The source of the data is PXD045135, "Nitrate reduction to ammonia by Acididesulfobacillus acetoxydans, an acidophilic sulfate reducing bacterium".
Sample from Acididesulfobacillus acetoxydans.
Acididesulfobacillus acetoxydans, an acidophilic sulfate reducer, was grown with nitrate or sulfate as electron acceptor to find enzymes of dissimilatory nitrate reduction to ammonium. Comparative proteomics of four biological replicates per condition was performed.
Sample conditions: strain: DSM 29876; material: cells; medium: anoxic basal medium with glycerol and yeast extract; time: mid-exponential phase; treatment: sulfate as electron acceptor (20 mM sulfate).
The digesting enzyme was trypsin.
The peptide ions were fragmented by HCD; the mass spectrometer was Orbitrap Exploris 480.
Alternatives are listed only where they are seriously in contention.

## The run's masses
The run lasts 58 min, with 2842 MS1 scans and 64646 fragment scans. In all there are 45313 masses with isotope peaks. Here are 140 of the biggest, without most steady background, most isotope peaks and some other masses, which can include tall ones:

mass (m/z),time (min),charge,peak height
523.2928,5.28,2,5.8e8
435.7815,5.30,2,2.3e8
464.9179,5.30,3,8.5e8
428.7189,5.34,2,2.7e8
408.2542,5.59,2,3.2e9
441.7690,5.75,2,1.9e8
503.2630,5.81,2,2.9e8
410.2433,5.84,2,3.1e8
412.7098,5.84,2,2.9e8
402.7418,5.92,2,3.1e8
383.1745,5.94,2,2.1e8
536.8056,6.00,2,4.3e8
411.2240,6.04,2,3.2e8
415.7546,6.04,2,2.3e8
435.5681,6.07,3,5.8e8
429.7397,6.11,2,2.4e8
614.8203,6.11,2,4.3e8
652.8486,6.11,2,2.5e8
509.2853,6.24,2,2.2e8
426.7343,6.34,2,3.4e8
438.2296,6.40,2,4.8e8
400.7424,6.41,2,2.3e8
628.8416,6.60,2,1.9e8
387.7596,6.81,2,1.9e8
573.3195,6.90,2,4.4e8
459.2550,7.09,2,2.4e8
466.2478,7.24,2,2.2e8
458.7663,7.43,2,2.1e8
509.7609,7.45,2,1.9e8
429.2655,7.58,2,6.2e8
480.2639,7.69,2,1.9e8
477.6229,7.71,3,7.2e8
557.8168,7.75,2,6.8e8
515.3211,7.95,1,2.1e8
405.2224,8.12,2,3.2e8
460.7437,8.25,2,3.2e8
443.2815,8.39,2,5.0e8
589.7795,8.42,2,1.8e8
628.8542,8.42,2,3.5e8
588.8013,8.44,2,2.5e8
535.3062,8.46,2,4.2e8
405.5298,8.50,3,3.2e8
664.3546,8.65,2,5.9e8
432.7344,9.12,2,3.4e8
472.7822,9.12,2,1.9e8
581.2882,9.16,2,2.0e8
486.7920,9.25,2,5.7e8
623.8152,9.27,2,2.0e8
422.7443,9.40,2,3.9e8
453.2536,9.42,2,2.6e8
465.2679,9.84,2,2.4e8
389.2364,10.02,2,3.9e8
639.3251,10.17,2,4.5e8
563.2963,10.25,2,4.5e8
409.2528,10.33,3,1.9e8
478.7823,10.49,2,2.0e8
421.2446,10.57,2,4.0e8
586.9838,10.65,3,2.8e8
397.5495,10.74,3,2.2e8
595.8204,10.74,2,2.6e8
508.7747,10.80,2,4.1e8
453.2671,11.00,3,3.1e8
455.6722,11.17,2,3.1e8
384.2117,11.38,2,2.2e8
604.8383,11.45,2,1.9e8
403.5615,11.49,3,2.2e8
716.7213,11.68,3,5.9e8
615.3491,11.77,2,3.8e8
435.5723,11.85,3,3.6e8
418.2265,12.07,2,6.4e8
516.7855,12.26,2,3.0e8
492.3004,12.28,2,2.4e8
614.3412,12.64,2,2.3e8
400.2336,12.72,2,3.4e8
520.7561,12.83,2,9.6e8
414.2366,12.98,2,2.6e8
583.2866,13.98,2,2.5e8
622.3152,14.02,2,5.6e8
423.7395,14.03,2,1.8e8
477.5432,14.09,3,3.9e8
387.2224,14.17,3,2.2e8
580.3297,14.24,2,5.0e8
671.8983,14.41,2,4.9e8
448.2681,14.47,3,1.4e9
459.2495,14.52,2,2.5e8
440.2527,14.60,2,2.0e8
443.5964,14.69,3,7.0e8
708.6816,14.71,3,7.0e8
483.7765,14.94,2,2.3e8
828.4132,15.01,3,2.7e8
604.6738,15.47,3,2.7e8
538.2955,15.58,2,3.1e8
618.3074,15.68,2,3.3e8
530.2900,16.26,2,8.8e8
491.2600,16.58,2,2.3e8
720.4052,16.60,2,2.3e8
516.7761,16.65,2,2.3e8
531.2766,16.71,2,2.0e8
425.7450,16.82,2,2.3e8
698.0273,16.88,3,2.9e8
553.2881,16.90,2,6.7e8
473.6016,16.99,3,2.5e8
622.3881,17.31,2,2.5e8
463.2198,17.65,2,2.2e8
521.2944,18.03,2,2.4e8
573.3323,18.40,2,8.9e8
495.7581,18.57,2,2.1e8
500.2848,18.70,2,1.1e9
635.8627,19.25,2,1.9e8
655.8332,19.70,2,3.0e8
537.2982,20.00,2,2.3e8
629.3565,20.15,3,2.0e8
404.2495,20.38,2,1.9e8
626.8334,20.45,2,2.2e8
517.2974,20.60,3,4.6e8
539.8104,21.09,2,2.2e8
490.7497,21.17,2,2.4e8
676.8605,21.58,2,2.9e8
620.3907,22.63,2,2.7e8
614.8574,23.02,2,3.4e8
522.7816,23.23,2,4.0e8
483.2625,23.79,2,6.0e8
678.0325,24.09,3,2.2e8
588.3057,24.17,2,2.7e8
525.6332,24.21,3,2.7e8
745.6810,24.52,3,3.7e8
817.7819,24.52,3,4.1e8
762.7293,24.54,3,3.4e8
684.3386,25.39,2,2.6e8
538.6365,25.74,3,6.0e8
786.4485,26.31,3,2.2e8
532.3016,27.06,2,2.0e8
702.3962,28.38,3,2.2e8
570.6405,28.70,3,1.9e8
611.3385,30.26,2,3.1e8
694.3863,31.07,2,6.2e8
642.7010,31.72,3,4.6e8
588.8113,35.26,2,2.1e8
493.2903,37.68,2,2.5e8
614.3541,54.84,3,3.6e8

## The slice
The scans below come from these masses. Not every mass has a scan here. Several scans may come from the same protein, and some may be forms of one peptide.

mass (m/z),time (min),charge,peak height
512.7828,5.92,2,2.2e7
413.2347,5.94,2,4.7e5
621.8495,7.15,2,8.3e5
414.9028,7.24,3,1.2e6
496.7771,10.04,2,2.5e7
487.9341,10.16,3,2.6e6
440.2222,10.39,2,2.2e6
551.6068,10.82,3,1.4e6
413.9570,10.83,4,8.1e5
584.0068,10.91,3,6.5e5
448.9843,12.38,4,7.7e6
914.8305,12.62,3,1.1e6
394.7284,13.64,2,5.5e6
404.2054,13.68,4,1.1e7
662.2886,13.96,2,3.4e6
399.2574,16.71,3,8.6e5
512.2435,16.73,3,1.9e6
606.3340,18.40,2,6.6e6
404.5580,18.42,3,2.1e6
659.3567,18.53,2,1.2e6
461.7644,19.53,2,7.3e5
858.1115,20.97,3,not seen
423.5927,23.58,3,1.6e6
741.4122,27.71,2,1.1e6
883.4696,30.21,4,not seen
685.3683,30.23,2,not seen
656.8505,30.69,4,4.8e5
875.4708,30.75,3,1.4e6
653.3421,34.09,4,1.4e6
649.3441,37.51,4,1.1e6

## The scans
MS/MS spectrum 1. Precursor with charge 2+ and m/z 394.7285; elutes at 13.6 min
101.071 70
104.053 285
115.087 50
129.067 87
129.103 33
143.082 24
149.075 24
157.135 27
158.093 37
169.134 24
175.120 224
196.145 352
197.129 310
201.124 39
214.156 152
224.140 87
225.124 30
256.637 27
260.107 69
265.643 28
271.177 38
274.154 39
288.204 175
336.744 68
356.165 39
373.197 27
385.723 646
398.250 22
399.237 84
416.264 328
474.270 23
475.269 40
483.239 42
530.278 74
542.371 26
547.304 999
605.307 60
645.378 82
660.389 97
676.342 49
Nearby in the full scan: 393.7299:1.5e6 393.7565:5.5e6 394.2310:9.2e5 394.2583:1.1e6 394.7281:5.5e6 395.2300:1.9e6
What each peak is: {"101.071": "a2", "104.053": "imm M", "129.067": "b2", "158.093": "y1-NH3", "175.120": "y1", "214.156": "a3", "224.140": "b3-H2O", "260.107": "int MAG", "265.643": "y5-NH3^2", "271.177": "y2-NH3", "274.154": "y5^2", "288.204": "y2", "385.723": "p-H2O^2", "398.250": "y4-H2O", "399.237": "y4-NH3", "416.264": "y4", "483.239": "b6-H2O", "530.278": "y5-NH3", "547.304": "y5", "660.389": "y6"}
Leading candidate: GAIMAGIR
Estimated probability: 98%
Source protein: 2Fe-2S ferredoxin-type iron-sulfur binding domain protein (DEACI_1433, A0A8S0X4H8)

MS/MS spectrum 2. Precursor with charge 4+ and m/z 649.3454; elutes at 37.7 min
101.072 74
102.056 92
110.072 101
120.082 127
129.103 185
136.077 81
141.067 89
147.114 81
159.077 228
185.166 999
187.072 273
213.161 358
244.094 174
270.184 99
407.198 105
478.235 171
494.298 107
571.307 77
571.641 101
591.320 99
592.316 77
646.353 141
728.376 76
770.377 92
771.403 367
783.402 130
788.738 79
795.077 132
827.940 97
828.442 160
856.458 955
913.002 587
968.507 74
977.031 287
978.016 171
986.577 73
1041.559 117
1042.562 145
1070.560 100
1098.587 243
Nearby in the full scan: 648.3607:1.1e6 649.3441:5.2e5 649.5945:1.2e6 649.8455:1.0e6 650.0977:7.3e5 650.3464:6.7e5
What each peak is: {"101.072": "imm Q", "102.056": "imm E", "110.072": "imm H", "129.103": "y1-H2O", "147.114": "y1", "159.077": "int GE-CO", "185.166": "a2", "187.072": "int GE", "213.161": "b2", "244.094": "int GEG", "270.184": "b3", "407.198": "y3", "478.235": "y4", "571.307": "y15^3", "571.641": "y15^3 M+1", "591.320": "y5", "592.316": "y10^2", "728.376": "y6", "770.377": "b8", "771.403": "y13^2", "827.940": "y14^2", "828.442": "y14^2 M+1", "856.458": "y15^2", "913.002": "y16^2", "968.507": "y17-NH3^2", "977.031": "y17^2", "1041.559": "y18^2", "1098.587": "y20^2"}
Leading candidate: LVGEGGEQLGIMQVRDALHLAMEK
Estimated probability: 99%
Source protein: Translation initiation factor IF-3 (infC, A0A8S0XAJ7)

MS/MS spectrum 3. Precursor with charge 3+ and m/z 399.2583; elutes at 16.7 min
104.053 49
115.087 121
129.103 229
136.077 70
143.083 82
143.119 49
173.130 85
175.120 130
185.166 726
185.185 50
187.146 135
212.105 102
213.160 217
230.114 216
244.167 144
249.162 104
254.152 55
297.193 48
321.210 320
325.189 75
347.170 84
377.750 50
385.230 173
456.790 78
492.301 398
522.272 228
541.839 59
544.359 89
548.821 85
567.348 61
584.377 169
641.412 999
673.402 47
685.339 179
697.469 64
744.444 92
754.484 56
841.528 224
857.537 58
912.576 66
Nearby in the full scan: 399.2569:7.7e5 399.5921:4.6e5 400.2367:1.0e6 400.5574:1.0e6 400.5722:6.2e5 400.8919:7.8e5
What each peak is: {"115.087": "int AA-CO", "143.083": "int AA", "175.120": "y1", "185.166": "a2", "212.105": "int AAS-H2O", "213.160": "b2", "230.114": "int AAS", "321.210": "y5^2", "377.750": "y6^2", "456.790": "y8^2", "492.301": "y9^2", "541.839": "y10^2", "544.359": "y4", "641.412": "y5", "754.484": "y6", "841.528": "y7", "912.576": "y8"}
Leading candidate: LVAASLPQKLR
Estimated probability: 99%
Source protein: 2Fe-2S ferredoxin-type iron-sulfur binding domain protein (DEACI_1433, A0A8S0X4H8)

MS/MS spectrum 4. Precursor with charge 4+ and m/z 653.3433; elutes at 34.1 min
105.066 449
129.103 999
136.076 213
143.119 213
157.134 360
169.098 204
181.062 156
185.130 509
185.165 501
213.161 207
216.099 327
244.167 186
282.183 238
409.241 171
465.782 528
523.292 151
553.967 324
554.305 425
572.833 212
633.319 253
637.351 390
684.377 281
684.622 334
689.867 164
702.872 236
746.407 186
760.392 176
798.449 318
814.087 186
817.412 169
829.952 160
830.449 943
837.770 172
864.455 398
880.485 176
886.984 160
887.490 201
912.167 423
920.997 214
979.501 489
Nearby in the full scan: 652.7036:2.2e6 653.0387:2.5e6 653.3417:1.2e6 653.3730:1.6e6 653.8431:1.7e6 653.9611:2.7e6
What each peak is: {"129.103": "y1-H2O", "185.165": "a2", "213.161": "b2", "864.455": "y15^2", "920.997": "y16^2"}
Leading candidate: LVGEGGEQLGIMQVRDALHLAM[Oxidation]EK
Estimated probability: 40%
Other candidates: LVGEGGEQLGIM[Oxidation]QVRDALHLAMEK, 20%
Too few site-determining ions to place the modification firmly.
Source protein: Translation initiation factor IF-3 (infC, A0A8S0XAJ7), if the peptide is right

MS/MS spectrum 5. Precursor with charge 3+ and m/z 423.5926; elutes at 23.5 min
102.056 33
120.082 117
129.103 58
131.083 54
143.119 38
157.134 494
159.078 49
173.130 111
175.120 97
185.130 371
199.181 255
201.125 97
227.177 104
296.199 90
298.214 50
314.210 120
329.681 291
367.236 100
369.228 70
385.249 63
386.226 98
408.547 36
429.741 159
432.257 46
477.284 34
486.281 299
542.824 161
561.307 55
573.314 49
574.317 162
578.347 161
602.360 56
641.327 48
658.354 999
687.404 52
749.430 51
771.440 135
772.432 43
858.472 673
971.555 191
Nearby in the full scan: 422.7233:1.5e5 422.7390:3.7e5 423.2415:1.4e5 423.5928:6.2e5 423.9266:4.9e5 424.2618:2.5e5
What each peak is: {"102.056": "imm E", "157.134": "a2", "173.130": "int LS-CO", "175.120": "y1", "185.130": "b2", "199.181": "int LL-CO", "201.125": "int LS", "227.177": "int LL", "296.199": "int LLS-H2O", "298.214": "b3", "314.210": "int LLS", "329.681": "y5^2", "385.249": "int ALLS", "386.226": "y6^2", "429.741": "y7^2", "432.257": "y3", "477.284": "y8-H2O^2", "486.281": "y8^2", "542.824": "y9^2", "561.307": "y4", "578.347": "y10^2", "641.327": "y5-NH3", "658.354": "y5", "771.440": "y6", "858.472": "y7", "971.555": "y8"}
Leading candidate: IALLSLPEKER
Estimated probability: 99%
Source protein: 2Fe-2S ferredoxin-type iron-sulfur binding domain protein (DEACI_1433, A0A8S0X4H8)

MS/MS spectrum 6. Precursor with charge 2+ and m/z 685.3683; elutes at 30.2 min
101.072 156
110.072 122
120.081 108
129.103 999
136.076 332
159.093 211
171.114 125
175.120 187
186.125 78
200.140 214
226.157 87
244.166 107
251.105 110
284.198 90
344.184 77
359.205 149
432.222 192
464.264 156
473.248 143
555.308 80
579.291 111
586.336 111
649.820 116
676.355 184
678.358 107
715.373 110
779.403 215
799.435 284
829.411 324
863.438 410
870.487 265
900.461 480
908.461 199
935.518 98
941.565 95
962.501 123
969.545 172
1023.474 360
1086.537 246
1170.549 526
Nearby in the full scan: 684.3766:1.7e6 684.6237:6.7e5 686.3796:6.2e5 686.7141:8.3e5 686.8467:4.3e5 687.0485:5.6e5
What each peak is: {"159.093": "imm W", "171.114": "b2", "175.120": "y1", "284.198": "b3", "359.205": "y3", "473.248": "y4", "586.336": "y5", "676.355": "p-H2O^2", "715.373": "y6", "829.411": "y7", "900.461": "y8", "1086.537": "y9"}
Leading candidate: GLLWANEINPSR
Estimated probability: 99%
Source protein: Phosphatidylethanolamine N-methyltransferase (DEACI_0119, A0A8S0VVH5)
Further peaks fit a co-eluting peptide: AKFDETVDAAFR/2 at m/z 685.34, with b2 200.140, y4 464.264, y5 579.291, y6 678.358, y7 779.403, y9 1023.474, y10 1170.549

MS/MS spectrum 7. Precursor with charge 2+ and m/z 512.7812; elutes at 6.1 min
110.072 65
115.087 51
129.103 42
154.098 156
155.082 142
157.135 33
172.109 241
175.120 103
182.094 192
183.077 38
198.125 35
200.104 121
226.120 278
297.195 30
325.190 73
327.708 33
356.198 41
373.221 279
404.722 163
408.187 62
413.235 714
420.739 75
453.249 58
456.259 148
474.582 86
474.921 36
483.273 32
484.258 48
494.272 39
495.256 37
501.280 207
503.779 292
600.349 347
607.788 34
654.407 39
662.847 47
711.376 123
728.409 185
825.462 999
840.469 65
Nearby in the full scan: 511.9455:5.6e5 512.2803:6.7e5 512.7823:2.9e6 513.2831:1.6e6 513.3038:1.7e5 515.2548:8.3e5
What each peak is: {"172.109": "a2", "175.120": "y1", "182.094": "b2-H2O", "183.077": "b2-NH3", "198.125": "int PQ-CO", "200.104": "b2", "226.120": "int PQ", "325.190": "int PQV", "356.198": "y3-NH3", "373.221": "y3", "404.722": "y7-NH3^2", "408.187": "b4-NH3", "413.235": "y7^2", "453.249": "int PQVQ", "483.273": "y4-H2O", "484.258": "y4-NH3", "501.280": "y4", "503.779": "p-H2O^2", "600.349": "y5", "711.376": "y6-NH3", "728.409": "y6", "825.462": "y7"}
Leading candidate: QAPQVQPTR
Estimated probability: 99%
Source protein: Translation initiation factor IF-3 (infC, A0A8S0XAJ7)

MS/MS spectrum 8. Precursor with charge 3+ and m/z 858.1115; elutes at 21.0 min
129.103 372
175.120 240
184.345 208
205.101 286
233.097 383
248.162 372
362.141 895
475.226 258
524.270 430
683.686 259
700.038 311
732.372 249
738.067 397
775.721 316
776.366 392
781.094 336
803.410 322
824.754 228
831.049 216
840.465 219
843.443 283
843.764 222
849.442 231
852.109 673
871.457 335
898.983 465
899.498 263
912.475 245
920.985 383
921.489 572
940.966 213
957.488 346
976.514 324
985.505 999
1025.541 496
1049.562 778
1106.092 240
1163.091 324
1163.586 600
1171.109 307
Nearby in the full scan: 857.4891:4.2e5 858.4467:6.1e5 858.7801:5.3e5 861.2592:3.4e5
What each peak is: {"129.103": "y1-H2O", "205.101": "a2", "233.097": "b2", "248.162": "y2", "362.141": "b3", "475.226": "b4", "524.270": "y4", "732.372": "b6", "776.366": "y6", "852.109": "p-H2O^3", "871.457": "y14^2", "898.983": "b15^2", "912.475": "y15-NH3^2", "920.985": "y15^2", "921.489": "y15^2 M+1", "976.514": "y16-H2O^2", "985.505": "y16^2", "1049.562": "y17^2", "1106.092": "y18^2", "1163.091": "b19^2", "1163.586": "b19^2 M+1"}
Leading candidate: TMEIKEVKLRPNIEDHDFETK
Estimated probability: 90%
Source protein: Translation initiation factor IF-3 (infC, A0A8S0XAJ7)

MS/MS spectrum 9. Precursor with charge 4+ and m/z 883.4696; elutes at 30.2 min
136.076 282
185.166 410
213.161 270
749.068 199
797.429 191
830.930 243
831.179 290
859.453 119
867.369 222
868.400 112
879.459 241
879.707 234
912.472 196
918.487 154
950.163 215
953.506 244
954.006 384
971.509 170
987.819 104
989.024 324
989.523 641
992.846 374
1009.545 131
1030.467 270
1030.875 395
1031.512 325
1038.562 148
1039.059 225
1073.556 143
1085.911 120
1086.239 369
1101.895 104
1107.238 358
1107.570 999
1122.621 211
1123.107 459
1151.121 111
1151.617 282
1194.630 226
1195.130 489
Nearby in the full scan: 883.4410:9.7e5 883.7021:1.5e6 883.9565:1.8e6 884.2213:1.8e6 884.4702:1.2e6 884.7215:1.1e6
What each peak is: {"797.429": "y7", "830.930": "y15-NH3^2", "918.487": "b17-H2O^2", "1107.570": "y10-NH3", "1195.130": "b22-H2O^2"}
Leading candidate: NMVM[Oxidation]ILAAVKPQVQQVSQVQPTQQAPQAQPTR
Estimated probability: 35%
Other candidates: NM[Oxidation]VMILAAVKPQVQQVSQVQPTQQAPQAQPTR, 20%
Too few site-determining ions to place the modification firmly.
Source protein: Translation initiation factor IF-3 (infC, A0A8S0XAJ7), if the peptide is right

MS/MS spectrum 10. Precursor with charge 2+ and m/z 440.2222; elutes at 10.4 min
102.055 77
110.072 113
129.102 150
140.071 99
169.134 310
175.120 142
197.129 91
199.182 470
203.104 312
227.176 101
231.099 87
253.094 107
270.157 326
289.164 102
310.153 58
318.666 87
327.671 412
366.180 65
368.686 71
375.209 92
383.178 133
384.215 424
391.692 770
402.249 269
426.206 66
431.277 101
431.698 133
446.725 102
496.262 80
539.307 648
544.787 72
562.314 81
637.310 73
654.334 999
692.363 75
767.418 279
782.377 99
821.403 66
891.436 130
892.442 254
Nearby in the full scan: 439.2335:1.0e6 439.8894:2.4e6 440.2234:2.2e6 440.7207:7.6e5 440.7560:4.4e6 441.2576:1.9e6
What each peak is: {"175.120": "y1", "289.164": "y2", "318.666": "y5^2", "402.249": "y3"}
Leading candidate: TAAM[Oxidation]SLNR
Estimated probability: 90%
Source protein: 4-hydroxybenzoate polyprenyltransferase (DEACI_2409, A0A8S0WYZ2)

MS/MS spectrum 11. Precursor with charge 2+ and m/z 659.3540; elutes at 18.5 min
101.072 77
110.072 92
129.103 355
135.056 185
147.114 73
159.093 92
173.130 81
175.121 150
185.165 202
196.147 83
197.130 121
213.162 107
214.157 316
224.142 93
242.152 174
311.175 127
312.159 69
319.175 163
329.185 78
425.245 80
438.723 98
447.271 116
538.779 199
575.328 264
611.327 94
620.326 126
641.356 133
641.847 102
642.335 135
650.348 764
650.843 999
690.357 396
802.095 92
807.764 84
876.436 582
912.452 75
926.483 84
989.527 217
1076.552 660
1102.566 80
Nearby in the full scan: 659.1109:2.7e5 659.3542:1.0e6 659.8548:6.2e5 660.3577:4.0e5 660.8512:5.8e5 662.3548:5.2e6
What each peak is: {"101.072": "a1", "159.093": "imm W", "175.121": "y1", "214.157": "a2", "224.142": "b2-H2O", "242.152": "b2", "311.175": "b3-H2O", "312.159": "b3-NH3", "319.175": "y3", "329.185": "b3", "425.245": "b4-NH3", "438.723": "y7^2", "447.271": "y4", "538.779": "y9^2", "575.328": "y5", "611.327": "b5-NH3", "650.348": "p-H2O^2", "650.843": "p-NH3^2", "690.357": "y6", "876.436": "y7", "989.527": "y8", "1076.552": "y9"}
Leading candidate: QLSLWDQKGSR
Estimated probability: 99%
Source protein: UPF0182 protein DEACI_2539 (DEACI_2539, A0A8S0W8K1)

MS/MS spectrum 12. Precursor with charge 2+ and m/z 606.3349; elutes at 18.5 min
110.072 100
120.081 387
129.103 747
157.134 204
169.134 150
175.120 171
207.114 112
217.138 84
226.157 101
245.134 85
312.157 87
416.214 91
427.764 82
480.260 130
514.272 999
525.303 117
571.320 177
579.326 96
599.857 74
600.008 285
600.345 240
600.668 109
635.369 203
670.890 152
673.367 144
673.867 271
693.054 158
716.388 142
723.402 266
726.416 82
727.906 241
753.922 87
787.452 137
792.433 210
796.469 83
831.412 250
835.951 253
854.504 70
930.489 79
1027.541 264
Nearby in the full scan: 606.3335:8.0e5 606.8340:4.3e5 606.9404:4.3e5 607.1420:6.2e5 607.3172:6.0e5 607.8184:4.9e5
What each peak is: {"110.072": "imm H", "120.081": "imm F", "157.134": "a2", "175.120": "y1", "312.157": "int PVD", "416.214": "y7^2", "480.260": "y4", "514.272": "y9^2", "579.326": "y5", "716.388": "y6", "831.412": "y7", "930.489": "y8", "1027.541": "y9"}
Leading candidate: ALPVDHVAFSR
Estimated probability: 99%
Source protein: 2Fe-2S ferredoxin-type iron-sulfur binding domain protein (DEACI_1433, A0A8S0X4H8)

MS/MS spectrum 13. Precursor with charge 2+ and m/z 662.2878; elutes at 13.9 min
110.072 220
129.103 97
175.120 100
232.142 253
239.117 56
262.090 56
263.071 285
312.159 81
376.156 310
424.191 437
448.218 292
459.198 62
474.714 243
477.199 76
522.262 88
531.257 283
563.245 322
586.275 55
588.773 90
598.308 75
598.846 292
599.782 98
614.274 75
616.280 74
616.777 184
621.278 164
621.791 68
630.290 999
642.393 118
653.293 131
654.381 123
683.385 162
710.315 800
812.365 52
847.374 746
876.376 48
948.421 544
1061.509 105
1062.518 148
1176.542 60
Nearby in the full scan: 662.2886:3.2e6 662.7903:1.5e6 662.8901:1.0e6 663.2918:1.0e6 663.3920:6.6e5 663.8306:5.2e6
What each peak is: {"110.072": "imm H", "175.120": "y1", "232.142": "y2", "239.117": "int TH", "263.071": "b2", "312.159": "b3-CH4SO", "376.156": "b3", "424.191": "y7^2", "448.218": "y4", "459.198": "b4-H2O", "474.714": "y8^2", "477.199": "b4", "531.257": "y9^2", "563.245": "y5", "588.773": "y10^2", "630.290": "p-CH4SO^2", "710.315": "y6", "812.365": "b7-CH4SO", "847.374": "y7", "948.421": "y8", "1061.509": "y9", "1176.542": "y10"}
Leading candidate: M[Oxidation]DLTHFDSEGR
Estimated probability: 99%
Source protein: Cyclic pyranopterin monophosphate synthase (moaC, A0A8S0WX52)

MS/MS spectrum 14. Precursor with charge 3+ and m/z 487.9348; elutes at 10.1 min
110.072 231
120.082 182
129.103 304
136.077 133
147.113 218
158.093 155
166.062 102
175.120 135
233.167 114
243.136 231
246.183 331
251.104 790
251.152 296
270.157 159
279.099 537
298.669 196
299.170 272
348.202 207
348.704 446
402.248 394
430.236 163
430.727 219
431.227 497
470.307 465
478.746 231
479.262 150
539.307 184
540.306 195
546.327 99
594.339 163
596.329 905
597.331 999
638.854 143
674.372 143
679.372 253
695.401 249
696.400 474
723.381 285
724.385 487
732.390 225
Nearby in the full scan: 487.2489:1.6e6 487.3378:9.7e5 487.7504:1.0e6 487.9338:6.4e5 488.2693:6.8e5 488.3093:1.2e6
What each peak is: {"120.082": "imm F", "129.103": "y1-H2O", "147.113": "y1", "158.093": "a2", "246.183": "y2", "546.327": "y5", "638.854": "y11^2", "674.372": "y12^2", "732.390": "y7"}
Leading candidate: NAQRFLGEGDKVK
Estimated probability: 90%
Source protein: Translation initiation factor IF-3 (infC, A0A8S0XAJ7)
Further peaks fit a co-eluting peptide: DYVGHGIGR/2 at m/z 487.25, with y1 175.120, b2 279.099, y4 402.248, y5 539.307, y6 596.329, y7 695.401

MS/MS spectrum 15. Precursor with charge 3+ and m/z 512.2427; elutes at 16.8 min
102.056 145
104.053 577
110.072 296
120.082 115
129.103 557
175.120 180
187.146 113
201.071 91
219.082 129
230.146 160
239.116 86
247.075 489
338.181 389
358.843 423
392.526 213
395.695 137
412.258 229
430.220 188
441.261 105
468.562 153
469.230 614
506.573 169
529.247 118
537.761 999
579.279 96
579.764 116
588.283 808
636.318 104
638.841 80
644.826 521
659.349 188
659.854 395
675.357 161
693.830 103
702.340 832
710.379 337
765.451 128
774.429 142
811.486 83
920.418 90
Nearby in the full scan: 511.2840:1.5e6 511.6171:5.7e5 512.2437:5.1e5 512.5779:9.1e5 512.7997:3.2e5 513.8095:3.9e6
What each peak is: {"102.056": "imm E", "104.053": "imm M", "110.072": "imm H", "120.082": "imm F", "175.120": "y1", "219.082": "a2", "230.146": "y4^2", "239.116": "int TH", "247.075": "b2", "338.181": "y6^2", "392.526": "y10^3", "395.695": "y7^2", "430.220": "y11^3", "468.562": "y12^3", "469.230": "y8^2", "529.247": "y9-NH3^2", "537.761": "y9^2", "579.279": "y10-H2O^2", "588.283": "y10^2", "636.318": "y11-NH3^2", "644.826": "y11^2", "675.357": "y6", "693.830": "y12-NH3^2", "702.340": "y12^2", "920.418": "y8-NH3"}
Leading candidate: MDLTHFDSEGRAR
Estimated probability: 99%
Source protein: Cyclic pyranopterin monophosphate synthase (moaC, A0A8S0WX52)

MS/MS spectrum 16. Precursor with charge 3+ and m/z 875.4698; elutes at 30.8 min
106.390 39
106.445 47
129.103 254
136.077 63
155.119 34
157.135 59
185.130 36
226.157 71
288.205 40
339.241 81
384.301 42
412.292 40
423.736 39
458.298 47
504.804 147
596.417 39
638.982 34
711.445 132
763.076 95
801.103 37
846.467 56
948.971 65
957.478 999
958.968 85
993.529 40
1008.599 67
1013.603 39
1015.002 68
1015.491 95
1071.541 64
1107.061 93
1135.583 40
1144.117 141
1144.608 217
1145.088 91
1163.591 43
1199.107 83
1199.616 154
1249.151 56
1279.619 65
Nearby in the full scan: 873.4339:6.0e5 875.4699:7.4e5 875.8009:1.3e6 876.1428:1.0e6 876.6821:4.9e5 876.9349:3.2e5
What each peak is: {"157.135": "int AL-CO", "185.130": "int AL", "384.301": "a4", "412.292": "b4", "423.736": "y6^2", "596.417": "b6", "711.445": "b7", "846.467": "y6", "948.971": "y16-NH3^2", "957.478": "y16^2", "1015.002": "y17^2", "1015.491": "y8-NH3", "1071.541": "y18^2", "1107.061": "y19^2", "1163.591": "y20^2", "1199.107": "y21^2", "1199.616": "y21^2 M+1"}
Leading candidate: KVALALDPPTVEEQTADWERLSR
Estimated probability: 90%
Source protein: 2Fe-2S ferredoxin-type iron-sulfur binding domain protein (DEACI_1433, A0A8S0X4H8)

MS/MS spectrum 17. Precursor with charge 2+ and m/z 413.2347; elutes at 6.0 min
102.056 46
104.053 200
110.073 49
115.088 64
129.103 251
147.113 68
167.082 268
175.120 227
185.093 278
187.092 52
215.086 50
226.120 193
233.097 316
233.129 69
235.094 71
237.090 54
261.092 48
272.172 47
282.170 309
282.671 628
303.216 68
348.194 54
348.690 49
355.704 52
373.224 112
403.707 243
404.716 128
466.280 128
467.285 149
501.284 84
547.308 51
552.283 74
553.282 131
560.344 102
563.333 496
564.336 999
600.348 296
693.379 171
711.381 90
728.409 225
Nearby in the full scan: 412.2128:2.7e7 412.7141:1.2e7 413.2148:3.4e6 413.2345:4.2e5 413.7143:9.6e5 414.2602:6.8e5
Against scan 7, this peptide measures about 199.09 Da lighter. The two peak together, so the shorter may have broken off the longer in the ion source. Recurring here: scan 7's y1, y3, y4, y5 and y6.
What each peak is: {"175.120": "y1", "226.120": "b2", "355.704": "y6-H2O^2", "373.224": "y3", "404.716": "p-NH3^2", "501.284": "y4", "600.348": "y5", "711.381": "y6-NH3", "728.409": "y6"}
Leading candidate: PQVQPTR
Estimated probability: 98%
Source protein: Translation initiation factor IF-3 (infC, A0A8S0XAJ7)

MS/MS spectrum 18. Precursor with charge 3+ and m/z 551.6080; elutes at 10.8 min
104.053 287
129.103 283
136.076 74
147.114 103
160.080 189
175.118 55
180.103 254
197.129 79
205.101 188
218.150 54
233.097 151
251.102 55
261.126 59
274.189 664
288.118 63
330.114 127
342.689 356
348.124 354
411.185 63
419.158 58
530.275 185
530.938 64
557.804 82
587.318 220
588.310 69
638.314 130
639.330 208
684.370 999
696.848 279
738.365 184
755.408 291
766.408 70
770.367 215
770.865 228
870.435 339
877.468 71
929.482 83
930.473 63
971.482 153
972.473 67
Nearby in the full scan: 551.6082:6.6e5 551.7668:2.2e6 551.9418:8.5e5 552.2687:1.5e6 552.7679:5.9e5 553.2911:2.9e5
What each peak is: {"104.053": "imm M", "129.103": "y1-H2O", "136.076": "imm Y", "147.114": "y1", "197.129": "b2-CH4SO", "218.150": "y2", "261.126": "b2", "530.275": "p-CH4SO^3", "557.804": "y9^2", "638.314": "y5", "639.330": "y10^2", "696.848": "y11^2", "738.365": "y12-CH4SO^2", "766.408": "y6", "770.367": "y12^2", "770.865": "y12^2 M+1", "929.482": "y7"}
Leading candidate: LM[Oxidation]DYGKYKYEQAK
Estimated probability: 99%
Source protein: Translation initiation factor IF-3 (infC, A0A8S0XAJ7)
Further peaks fit a co-eluting peptide: MTDAPPTDVR/2 at m/z 551.77, with y1 175.118, b2 233.097, y2 274.189, b3 348.124, b4 419.158, y5 587.318, y6 684.370, y7 755.408, y8 870.435, y9 971.482

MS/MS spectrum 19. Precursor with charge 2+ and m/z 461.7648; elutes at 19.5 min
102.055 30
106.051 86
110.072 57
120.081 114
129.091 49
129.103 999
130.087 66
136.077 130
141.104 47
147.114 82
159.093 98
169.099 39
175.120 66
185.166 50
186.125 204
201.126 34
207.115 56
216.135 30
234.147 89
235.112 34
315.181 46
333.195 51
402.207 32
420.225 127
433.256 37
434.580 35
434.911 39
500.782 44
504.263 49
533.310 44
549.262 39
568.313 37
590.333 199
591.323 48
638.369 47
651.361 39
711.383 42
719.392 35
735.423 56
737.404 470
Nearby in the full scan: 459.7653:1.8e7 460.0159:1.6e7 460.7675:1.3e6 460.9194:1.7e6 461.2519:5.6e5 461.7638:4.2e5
What each peak is: {"120.081": "imm F", "129.103": "y1-H2O", "130.087": "y1-NH3", "147.114": "y1", "159.093": "imm W", "169.099": "b2-NH3", "186.125": "b2", "216.135": "y2-H2O", "234.147": "y2", "315.181": "b3-H2O", "333.195": "b3", "420.225": "y3", "433.256": "y7^2", "504.263": "int FGLW", "533.310": "y4", "590.333": "y5", "719.392": "y6-H2O", "737.404": "y6"}
Leading candidate: GKFGLWSK
Estimated probability: 99%
Source protein: Glycosyl transferase group 1 (DEACI_2084, A0A8S0WR94)

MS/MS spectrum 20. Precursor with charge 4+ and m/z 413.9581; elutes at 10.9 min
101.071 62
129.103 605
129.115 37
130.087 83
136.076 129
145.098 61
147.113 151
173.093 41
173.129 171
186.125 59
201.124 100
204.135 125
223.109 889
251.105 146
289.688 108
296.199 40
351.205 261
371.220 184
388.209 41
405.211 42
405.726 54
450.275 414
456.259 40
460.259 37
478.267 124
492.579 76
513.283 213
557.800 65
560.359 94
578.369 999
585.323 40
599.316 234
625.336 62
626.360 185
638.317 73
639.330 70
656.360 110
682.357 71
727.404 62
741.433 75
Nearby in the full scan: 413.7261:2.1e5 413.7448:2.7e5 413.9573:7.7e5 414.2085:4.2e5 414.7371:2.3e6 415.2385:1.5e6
Same neutral mass as scan 18, at another charge and at about the same time. Shared peaks include that scan's y1, y5, y9^2 and y10^2.
What each peak is: {"101.071": "imm Q", "129.103": "y1-H2O", "130.087": "y1-NH3", "136.076": "imm Y", "147.113": "y1", "201.124": "y2-NH3", "557.800": "y9^2", "638.317": "y5", "639.330": "y10^2"}
Leading candidate: LM[Oxidation]DYGKYKYEQAK
Estimated probability: 90%
Source protein: Translation initiation factor IF-3 (infC, A0A8S0XAJ7)
Further peaks fit a co-eluting peptide: SYKVFGK/2 at m/z 414.74, with y2 204.135, b2 251.105, y3 351.205, b4 478.267, y5 578.369, b5 625.336, b6 682.357, y6 741.433

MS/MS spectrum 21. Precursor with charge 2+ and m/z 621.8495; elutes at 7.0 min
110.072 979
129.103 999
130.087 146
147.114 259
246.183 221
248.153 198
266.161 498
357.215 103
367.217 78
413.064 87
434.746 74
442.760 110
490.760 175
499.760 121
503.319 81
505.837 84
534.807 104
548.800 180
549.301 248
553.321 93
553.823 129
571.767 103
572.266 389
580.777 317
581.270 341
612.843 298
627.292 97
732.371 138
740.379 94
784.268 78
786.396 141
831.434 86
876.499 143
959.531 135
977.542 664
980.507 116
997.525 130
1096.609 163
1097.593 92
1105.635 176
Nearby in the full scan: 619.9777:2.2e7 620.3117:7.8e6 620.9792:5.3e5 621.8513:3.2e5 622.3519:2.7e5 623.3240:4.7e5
What each peak is: {"110.072": "imm H", "129.103": "y1-H2O", "130.087": "y1-NH3", "147.114": "y1", "246.183": "y2", "248.153": "b2-H2O", "266.161": "b2", "357.215": "y3-H2O", "367.217": "b3", "434.746": "b7^2", "490.760": "b8-NH3^2", "503.319": "y4", "548.800": "b9^2", "553.321": "y9^2", "612.843": "p-H2O^2", "627.292": "b5", "740.379": "b6", "876.499": "y7", "959.531": "y8-H2O", "977.542": "y8", "980.507": "b8-NH3", "997.525": "b8", "1096.609": "b9", "1105.635": "y9"}
Leading candidate: HKTMEIKEVK
Estimated probability: 99%
Source protein: Translation initiation factor IF-3 (infC, A0A8S0XAJ7)

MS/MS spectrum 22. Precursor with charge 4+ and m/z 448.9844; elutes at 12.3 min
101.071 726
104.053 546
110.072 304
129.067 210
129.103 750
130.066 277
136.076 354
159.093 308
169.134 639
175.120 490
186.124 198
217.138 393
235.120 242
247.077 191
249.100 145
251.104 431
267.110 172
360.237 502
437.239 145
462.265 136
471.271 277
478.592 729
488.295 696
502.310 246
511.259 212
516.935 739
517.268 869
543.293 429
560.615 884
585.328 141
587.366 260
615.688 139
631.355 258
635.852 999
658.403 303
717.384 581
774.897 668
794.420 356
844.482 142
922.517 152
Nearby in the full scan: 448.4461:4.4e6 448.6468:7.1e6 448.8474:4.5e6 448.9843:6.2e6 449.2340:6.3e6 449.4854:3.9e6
What each peak is: {"101.071": "imm Q", "104.053": "imm M", "136.076": "imm Y", "175.120": "y1", "186.124": "int GK", "217.138": "a2", "247.077": "int MD", "478.592": "y11^3", "502.310": "y4", "516.935": "y12^3", "517.268": "y12^3 M+1", "543.293": "y8^2", "560.615": "y13^3", "631.355": "y5", "635.852": "y10^2", "717.384": "y11^2", "774.897": "y12^2", "794.420": "y6", "922.517": "y7"}
Leading candidate: LMDYGKYKYEQAKR
Estimated probability: 99%
Source protein: Translation initiation factor IF-3 (infC, A0A8S0XAJ7)
Further peaks fit a co-eluting peptide: GAEHPHLAQKPEVWAVQGKR/5 at m/z 448.45, with b2 129.067, y3 360.237, y4 488.295, y5 587.366, y6 658.403, y7 844.482

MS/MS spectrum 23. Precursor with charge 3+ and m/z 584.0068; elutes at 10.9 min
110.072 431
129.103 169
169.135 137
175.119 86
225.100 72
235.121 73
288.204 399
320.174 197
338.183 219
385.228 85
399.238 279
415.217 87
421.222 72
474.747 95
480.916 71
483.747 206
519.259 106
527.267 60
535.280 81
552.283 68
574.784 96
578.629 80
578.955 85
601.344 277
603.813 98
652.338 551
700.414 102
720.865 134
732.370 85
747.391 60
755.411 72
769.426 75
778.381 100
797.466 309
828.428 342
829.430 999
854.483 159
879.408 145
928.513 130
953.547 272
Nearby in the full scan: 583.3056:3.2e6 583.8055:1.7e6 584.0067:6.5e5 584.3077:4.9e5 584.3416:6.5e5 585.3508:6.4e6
What each peak is: {"175.119": "y1", "399.238": "y8^2", "601.344": "y6", "700.414": "y7", "755.411": "b6", "769.426": "y14^2", "797.466": "y8", "854.483": "b7", "953.547": "b8"}
Leading candidate: VLQEREVVPVGGSKPR
Estimated probability: 90%
Source protein: HTH-type transcriptional regulatory protein TyrR (DEACI_1796, A0A8S0VWR4)

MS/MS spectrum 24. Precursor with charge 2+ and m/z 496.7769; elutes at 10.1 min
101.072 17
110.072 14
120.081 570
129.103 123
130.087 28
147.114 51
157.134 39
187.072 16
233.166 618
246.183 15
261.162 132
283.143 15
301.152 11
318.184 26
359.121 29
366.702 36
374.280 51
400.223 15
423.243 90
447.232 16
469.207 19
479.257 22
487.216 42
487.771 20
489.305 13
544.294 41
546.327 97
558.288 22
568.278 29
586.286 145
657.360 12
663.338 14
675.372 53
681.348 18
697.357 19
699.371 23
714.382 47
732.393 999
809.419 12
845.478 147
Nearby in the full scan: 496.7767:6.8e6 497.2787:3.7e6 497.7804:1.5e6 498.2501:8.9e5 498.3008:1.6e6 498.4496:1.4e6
Compared with scan 14, this peptide measures about 469.24 Da lighter. Recurring here: that scan's y1, y2, y5 and y7.
What each peak is: {"120.081": "imm F", "129.103": "y1-H2O", "130.087": "y1-NH3", "147.114": "y1", "187.072": "int GE", "233.166": "a2", "246.183": "y2", "261.162": "b2", "301.152": "int GDK", "318.184": "b3", "359.121": "int GEGD", "366.702": "y7^2", "374.280": "y3", "400.223": "int GDKV", "423.243": "y8^2", "447.232": "b4", "487.771": "p-H2O^2", "489.305": "y4", "546.327": "y5", "657.360": "y6-H2O", "675.372": "y6", "714.382": "y7-H2O", "732.393": "y7", "845.478": "y8"}
Leading candidate: FLGEGDKVK
Estimated probability: 99%
Source protein: Translation initiation factor IF-3 (infC, A0A8S0XAJ7)

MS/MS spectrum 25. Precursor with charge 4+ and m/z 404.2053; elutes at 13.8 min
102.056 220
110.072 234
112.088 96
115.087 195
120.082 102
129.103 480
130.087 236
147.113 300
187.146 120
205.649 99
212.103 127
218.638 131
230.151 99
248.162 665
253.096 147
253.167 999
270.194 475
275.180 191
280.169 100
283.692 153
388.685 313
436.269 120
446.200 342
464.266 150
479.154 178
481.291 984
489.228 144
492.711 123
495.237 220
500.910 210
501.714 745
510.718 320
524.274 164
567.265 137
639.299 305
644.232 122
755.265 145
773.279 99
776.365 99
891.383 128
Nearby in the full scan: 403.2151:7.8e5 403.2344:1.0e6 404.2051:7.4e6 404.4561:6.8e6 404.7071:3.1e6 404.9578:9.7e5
Against scan 8, this peptide measures about 958.52 Da lighter. The peaks in common include scan 8's y2, y4 and y6.
What each peak is: {"102.056": "imm E", "110.072": "imm H", "112.088": "imm R-NH3", "120.082": "imm F", "129.103": "y1-H2O", "130.087": "y1-NH3", "147.113": "y1", "212.103": "int PN", "230.151": "y2-H2O", "248.162": "y2", "253.096": "int DH", "253.167": "b2-NH3", "270.194": "b2", "388.685": "y6^2", "446.200": "y7^2", "464.266": "b4-NH3", "481.291": "b4", "500.910": "y12^3", "501.714": "y8-H2O^2", "510.718": "y8^2", "524.274": "y4", "567.265": "y9^2", "639.299": "y5", "776.365": "y6", "891.383": "y7"}
Leading candidate: LRPNIEDHDFETK
Estimated probability: 99%
Source protein: Translation initiation factor IF-3 (infC, A0A8S0XAJ7)

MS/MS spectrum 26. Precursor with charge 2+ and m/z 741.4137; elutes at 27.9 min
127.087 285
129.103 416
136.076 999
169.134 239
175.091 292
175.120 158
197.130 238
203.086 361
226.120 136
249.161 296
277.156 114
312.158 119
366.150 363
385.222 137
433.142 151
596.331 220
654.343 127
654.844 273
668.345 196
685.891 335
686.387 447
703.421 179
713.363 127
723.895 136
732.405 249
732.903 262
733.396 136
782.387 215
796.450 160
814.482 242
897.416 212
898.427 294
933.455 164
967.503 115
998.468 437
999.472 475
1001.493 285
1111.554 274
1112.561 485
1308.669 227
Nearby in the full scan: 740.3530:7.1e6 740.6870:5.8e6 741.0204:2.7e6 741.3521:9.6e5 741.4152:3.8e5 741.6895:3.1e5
What each peak is: {"175.120": "y1", "654.343": "b12^2", "732.405": "p-H2O^2", "732.903": "p-NH3^2", "967.503": "b9"}
Leading candidate: EGMAKLLHSRSPR
Estimated probability: 55%
Other candidates: MPEVRGRRPEVR, 5%
Another sequence also explains some of the peaks.
Source protein: HTH-type transcriptional regulatory protein TyrR (DEACI_1796, A0A8S0VWR4), if the peptide is right
Further peaks fit a co-eluting peptide: AMYIMGEDPVLTDADANHVR/3 at m/z 740.02, with b2 203.086, b3 366.150, y5 596.331, y7 782.387, y8 897.416, y9 998.468, y10 1111.554

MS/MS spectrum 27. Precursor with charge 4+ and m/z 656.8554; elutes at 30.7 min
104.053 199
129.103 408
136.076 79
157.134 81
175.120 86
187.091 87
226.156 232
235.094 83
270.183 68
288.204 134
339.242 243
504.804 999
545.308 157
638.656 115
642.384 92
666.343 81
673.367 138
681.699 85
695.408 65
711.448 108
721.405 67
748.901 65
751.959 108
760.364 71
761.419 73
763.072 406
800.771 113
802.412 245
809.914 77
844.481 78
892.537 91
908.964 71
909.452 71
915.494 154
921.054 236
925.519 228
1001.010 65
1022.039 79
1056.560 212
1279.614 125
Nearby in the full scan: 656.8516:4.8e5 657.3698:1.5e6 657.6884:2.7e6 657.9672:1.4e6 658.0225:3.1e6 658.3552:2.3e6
What each peak is: {"175.120": "y1", "638.656": "y16^3", "673.367": "b13-H2O^2", "711.448": "b7", "760.364": "y12^2"}
Leading candidate: KVALALDPPTVEEQTADWERLSR
Estimated probability: 60%
Source protein: 2Fe-2S ferredoxin-type iron-sulfur binding domain protein (DEACI_1433, A0A8S0X4H8), if the peptide is right
Further peaks fit a co-eluting peptide: ALDKLTPWMIEQGVNAGK/3 at m/z 657.69, with y6 545.308, b6 642.384, y9 915.494, b8 925.519, b9 1056.560

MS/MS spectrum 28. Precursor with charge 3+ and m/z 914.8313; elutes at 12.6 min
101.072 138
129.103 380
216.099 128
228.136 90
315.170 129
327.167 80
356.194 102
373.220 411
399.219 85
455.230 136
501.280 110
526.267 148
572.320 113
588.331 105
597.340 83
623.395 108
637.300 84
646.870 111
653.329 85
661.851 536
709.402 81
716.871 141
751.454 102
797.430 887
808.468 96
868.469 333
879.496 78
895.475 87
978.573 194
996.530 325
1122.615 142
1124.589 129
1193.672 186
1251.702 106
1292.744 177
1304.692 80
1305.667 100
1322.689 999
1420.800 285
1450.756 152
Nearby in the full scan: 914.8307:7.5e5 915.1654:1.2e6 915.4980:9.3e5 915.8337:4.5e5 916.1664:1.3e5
What each peak is: {"101.072": "imm Q", "216.099": "int SQ", "228.136": "int QV", "315.170": "int QVS", "327.167": "int QPT", "356.194": "y3-NH3", "373.220": "y3", "399.219": "y7^2", "455.230": "int QPTQ", "501.280": "y4", "526.267": "int PTQQA", "572.320": "y5", "588.331": "b11-H2O^2", "597.340": "b11^2", "623.395": "b6", "646.870": "b12^2", "653.329": "y12-NH3^2", "661.851": "y12^2", "716.871": "y13-H2O^2", "751.454": "b7", "797.430": "y7", "868.469": "y8", "978.573": "b9", "996.530": "y9", "1124.589": "y10", "1193.672": "b11", "1292.744": "b12", "1304.692": "y12-H2O", "1305.667": "y12-NH3", "1322.689": "y12", "1420.800": "b13", "1450.756": "y13"}
Leading candidate: AVKPQVQQVSQVQPTQQAPQAQPTR
Estimated probability: 99%
Source protein: Translation initiation factor IF-3 (infC, A0A8S0XAJ7)

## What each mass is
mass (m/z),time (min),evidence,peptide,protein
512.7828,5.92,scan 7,QAPQVQPTR,infC
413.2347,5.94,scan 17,PQVQPTR,infC
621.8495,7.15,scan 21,HKTMEIKEVK,infC
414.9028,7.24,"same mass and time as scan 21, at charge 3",HKTMEIKEVK,infC
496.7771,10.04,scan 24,FLGEGDKVK,infC
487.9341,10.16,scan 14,NAQRFLGEGDKVK,infC
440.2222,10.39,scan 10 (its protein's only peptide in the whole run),TAAM[Oxidation]SLNR,4-hydroxybenzoate polyprenyltransferase (A0A8S0WYZ2) (rests on one peptide)
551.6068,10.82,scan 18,LM[Oxidation]DYGKYKYEQAK,infC
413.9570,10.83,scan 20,LM[Oxidation]DYGKYKYEQAK,infC
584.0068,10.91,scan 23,VLQEREVVPVGGSKPR,HTH-type transcriptional regulatory protein TyrR (A0A8S0VWR4)
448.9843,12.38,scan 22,LMDYGKYKYEQAKR,infC
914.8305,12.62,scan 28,AVKPQVQQVSQVQPTQQAPQAQPTR,infC
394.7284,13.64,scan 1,GAIMAGIR,2Fe-2S ferredoxin-type iron-sulfur binding domain protein (A0A8S0X4H8)
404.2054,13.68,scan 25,LRPNIEDHDFETK,infC
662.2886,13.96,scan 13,M[Oxidation]DLTHFDSEGR,moaC
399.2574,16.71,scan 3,LVAASLPQKLR,2Fe-2S ferredoxin-type iron-sulfur binding domain protein (A0A8S0X4H8)
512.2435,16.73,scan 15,MDLTHFDSEGRAR,moaC
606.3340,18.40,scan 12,ALPVDHVAFSR,2Fe-2S ferredoxin-type iron-sulfur binding domain protein (A0A8S0X4H8)
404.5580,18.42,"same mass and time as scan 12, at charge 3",ALPVDHVAFSR,2Fe-2S ferredoxin-type iron-sulfur binding domain protein (A0A8S0X4H8)
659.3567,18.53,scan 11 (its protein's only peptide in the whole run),QLSLWDQKGSR,UPF0182 protein DEACI_2539 (A0A8S0W8K1) (rests on one peptide)
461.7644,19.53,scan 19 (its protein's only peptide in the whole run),GKFGLWSK,Glycosyl transferase group 1 (A0A8S0WR94) (rests on one peptide)
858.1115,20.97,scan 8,TMEIKEVKLRPNIEDHDFETK,infC
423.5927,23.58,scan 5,IALLSLPEKER,2Fe-2S ferredoxin-type iron-sulfur binding domain protein (A0A8S0X4H8)
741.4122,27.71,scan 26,EGMAKLLHSRSPR (uncertain),"HTH-type transcriptional regulatory protein TyrR (A0A8S0VWR4), if the peptide is right"
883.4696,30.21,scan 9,NMVM[Oxidation]ILAAVKPQVQQVSQVQPTQQAPQAQPTR (only a guess),"infC, if the peptide is right"
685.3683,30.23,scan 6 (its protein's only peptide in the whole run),GLLWANEINPSR,Phosphatidylethanolamine N-methyltransferase (A0A8S0VVH5) (rests on one peptide)
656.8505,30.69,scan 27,KVALALDPPTVEEQTADWERLSR (uncertain),"2Fe-2S ferredoxin-type iron-sulfur binding domain protein (A0A8S0X4H8), if the peptide is right"
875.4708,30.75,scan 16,KVALALDPPTVEEQTADWERLSR,2Fe-2S ferredoxin-type iron-sulfur binding domain protein (A0A8S0X4H8)
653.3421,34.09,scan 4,LVGEGGEQLGIMQVRDALHLAM[Oxidation]EK (only a guess),"infC, if the peptide is right"
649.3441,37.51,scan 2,LVGEGGEQLGIMQVRDALHLAMEK,infC

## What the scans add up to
- Scans 1, 3, 5, 12 and 16: 5 peptides of 2Fe-2S ferredoxin-type iron-sulfur binding domain protein (DEACI_1433, A0A8S0X4H8). These scans cover residues 121-165, 504-511 and 569-579 of its 608 residues. Scan 27 may belong here too.
- Scans 2, 7, 8, 14, 17, 18, 20, 21, 22, 24, 25 and 28: 11 peptides of Translation initiation factor IF-3 (infC, A0A8S0XAJ7). These scans cover residues 3-26, 44-57, 65-87, 90-102 and 152-185 of its 188 residues. Scans 4 and 9 may belong here too.
- Scans 13 and 15: 2 peptides of Cyclic pyranopterin monophosphate synthase (moaC, A0A8S0WX52). These scans cover residues 1-13 of its 161 residues.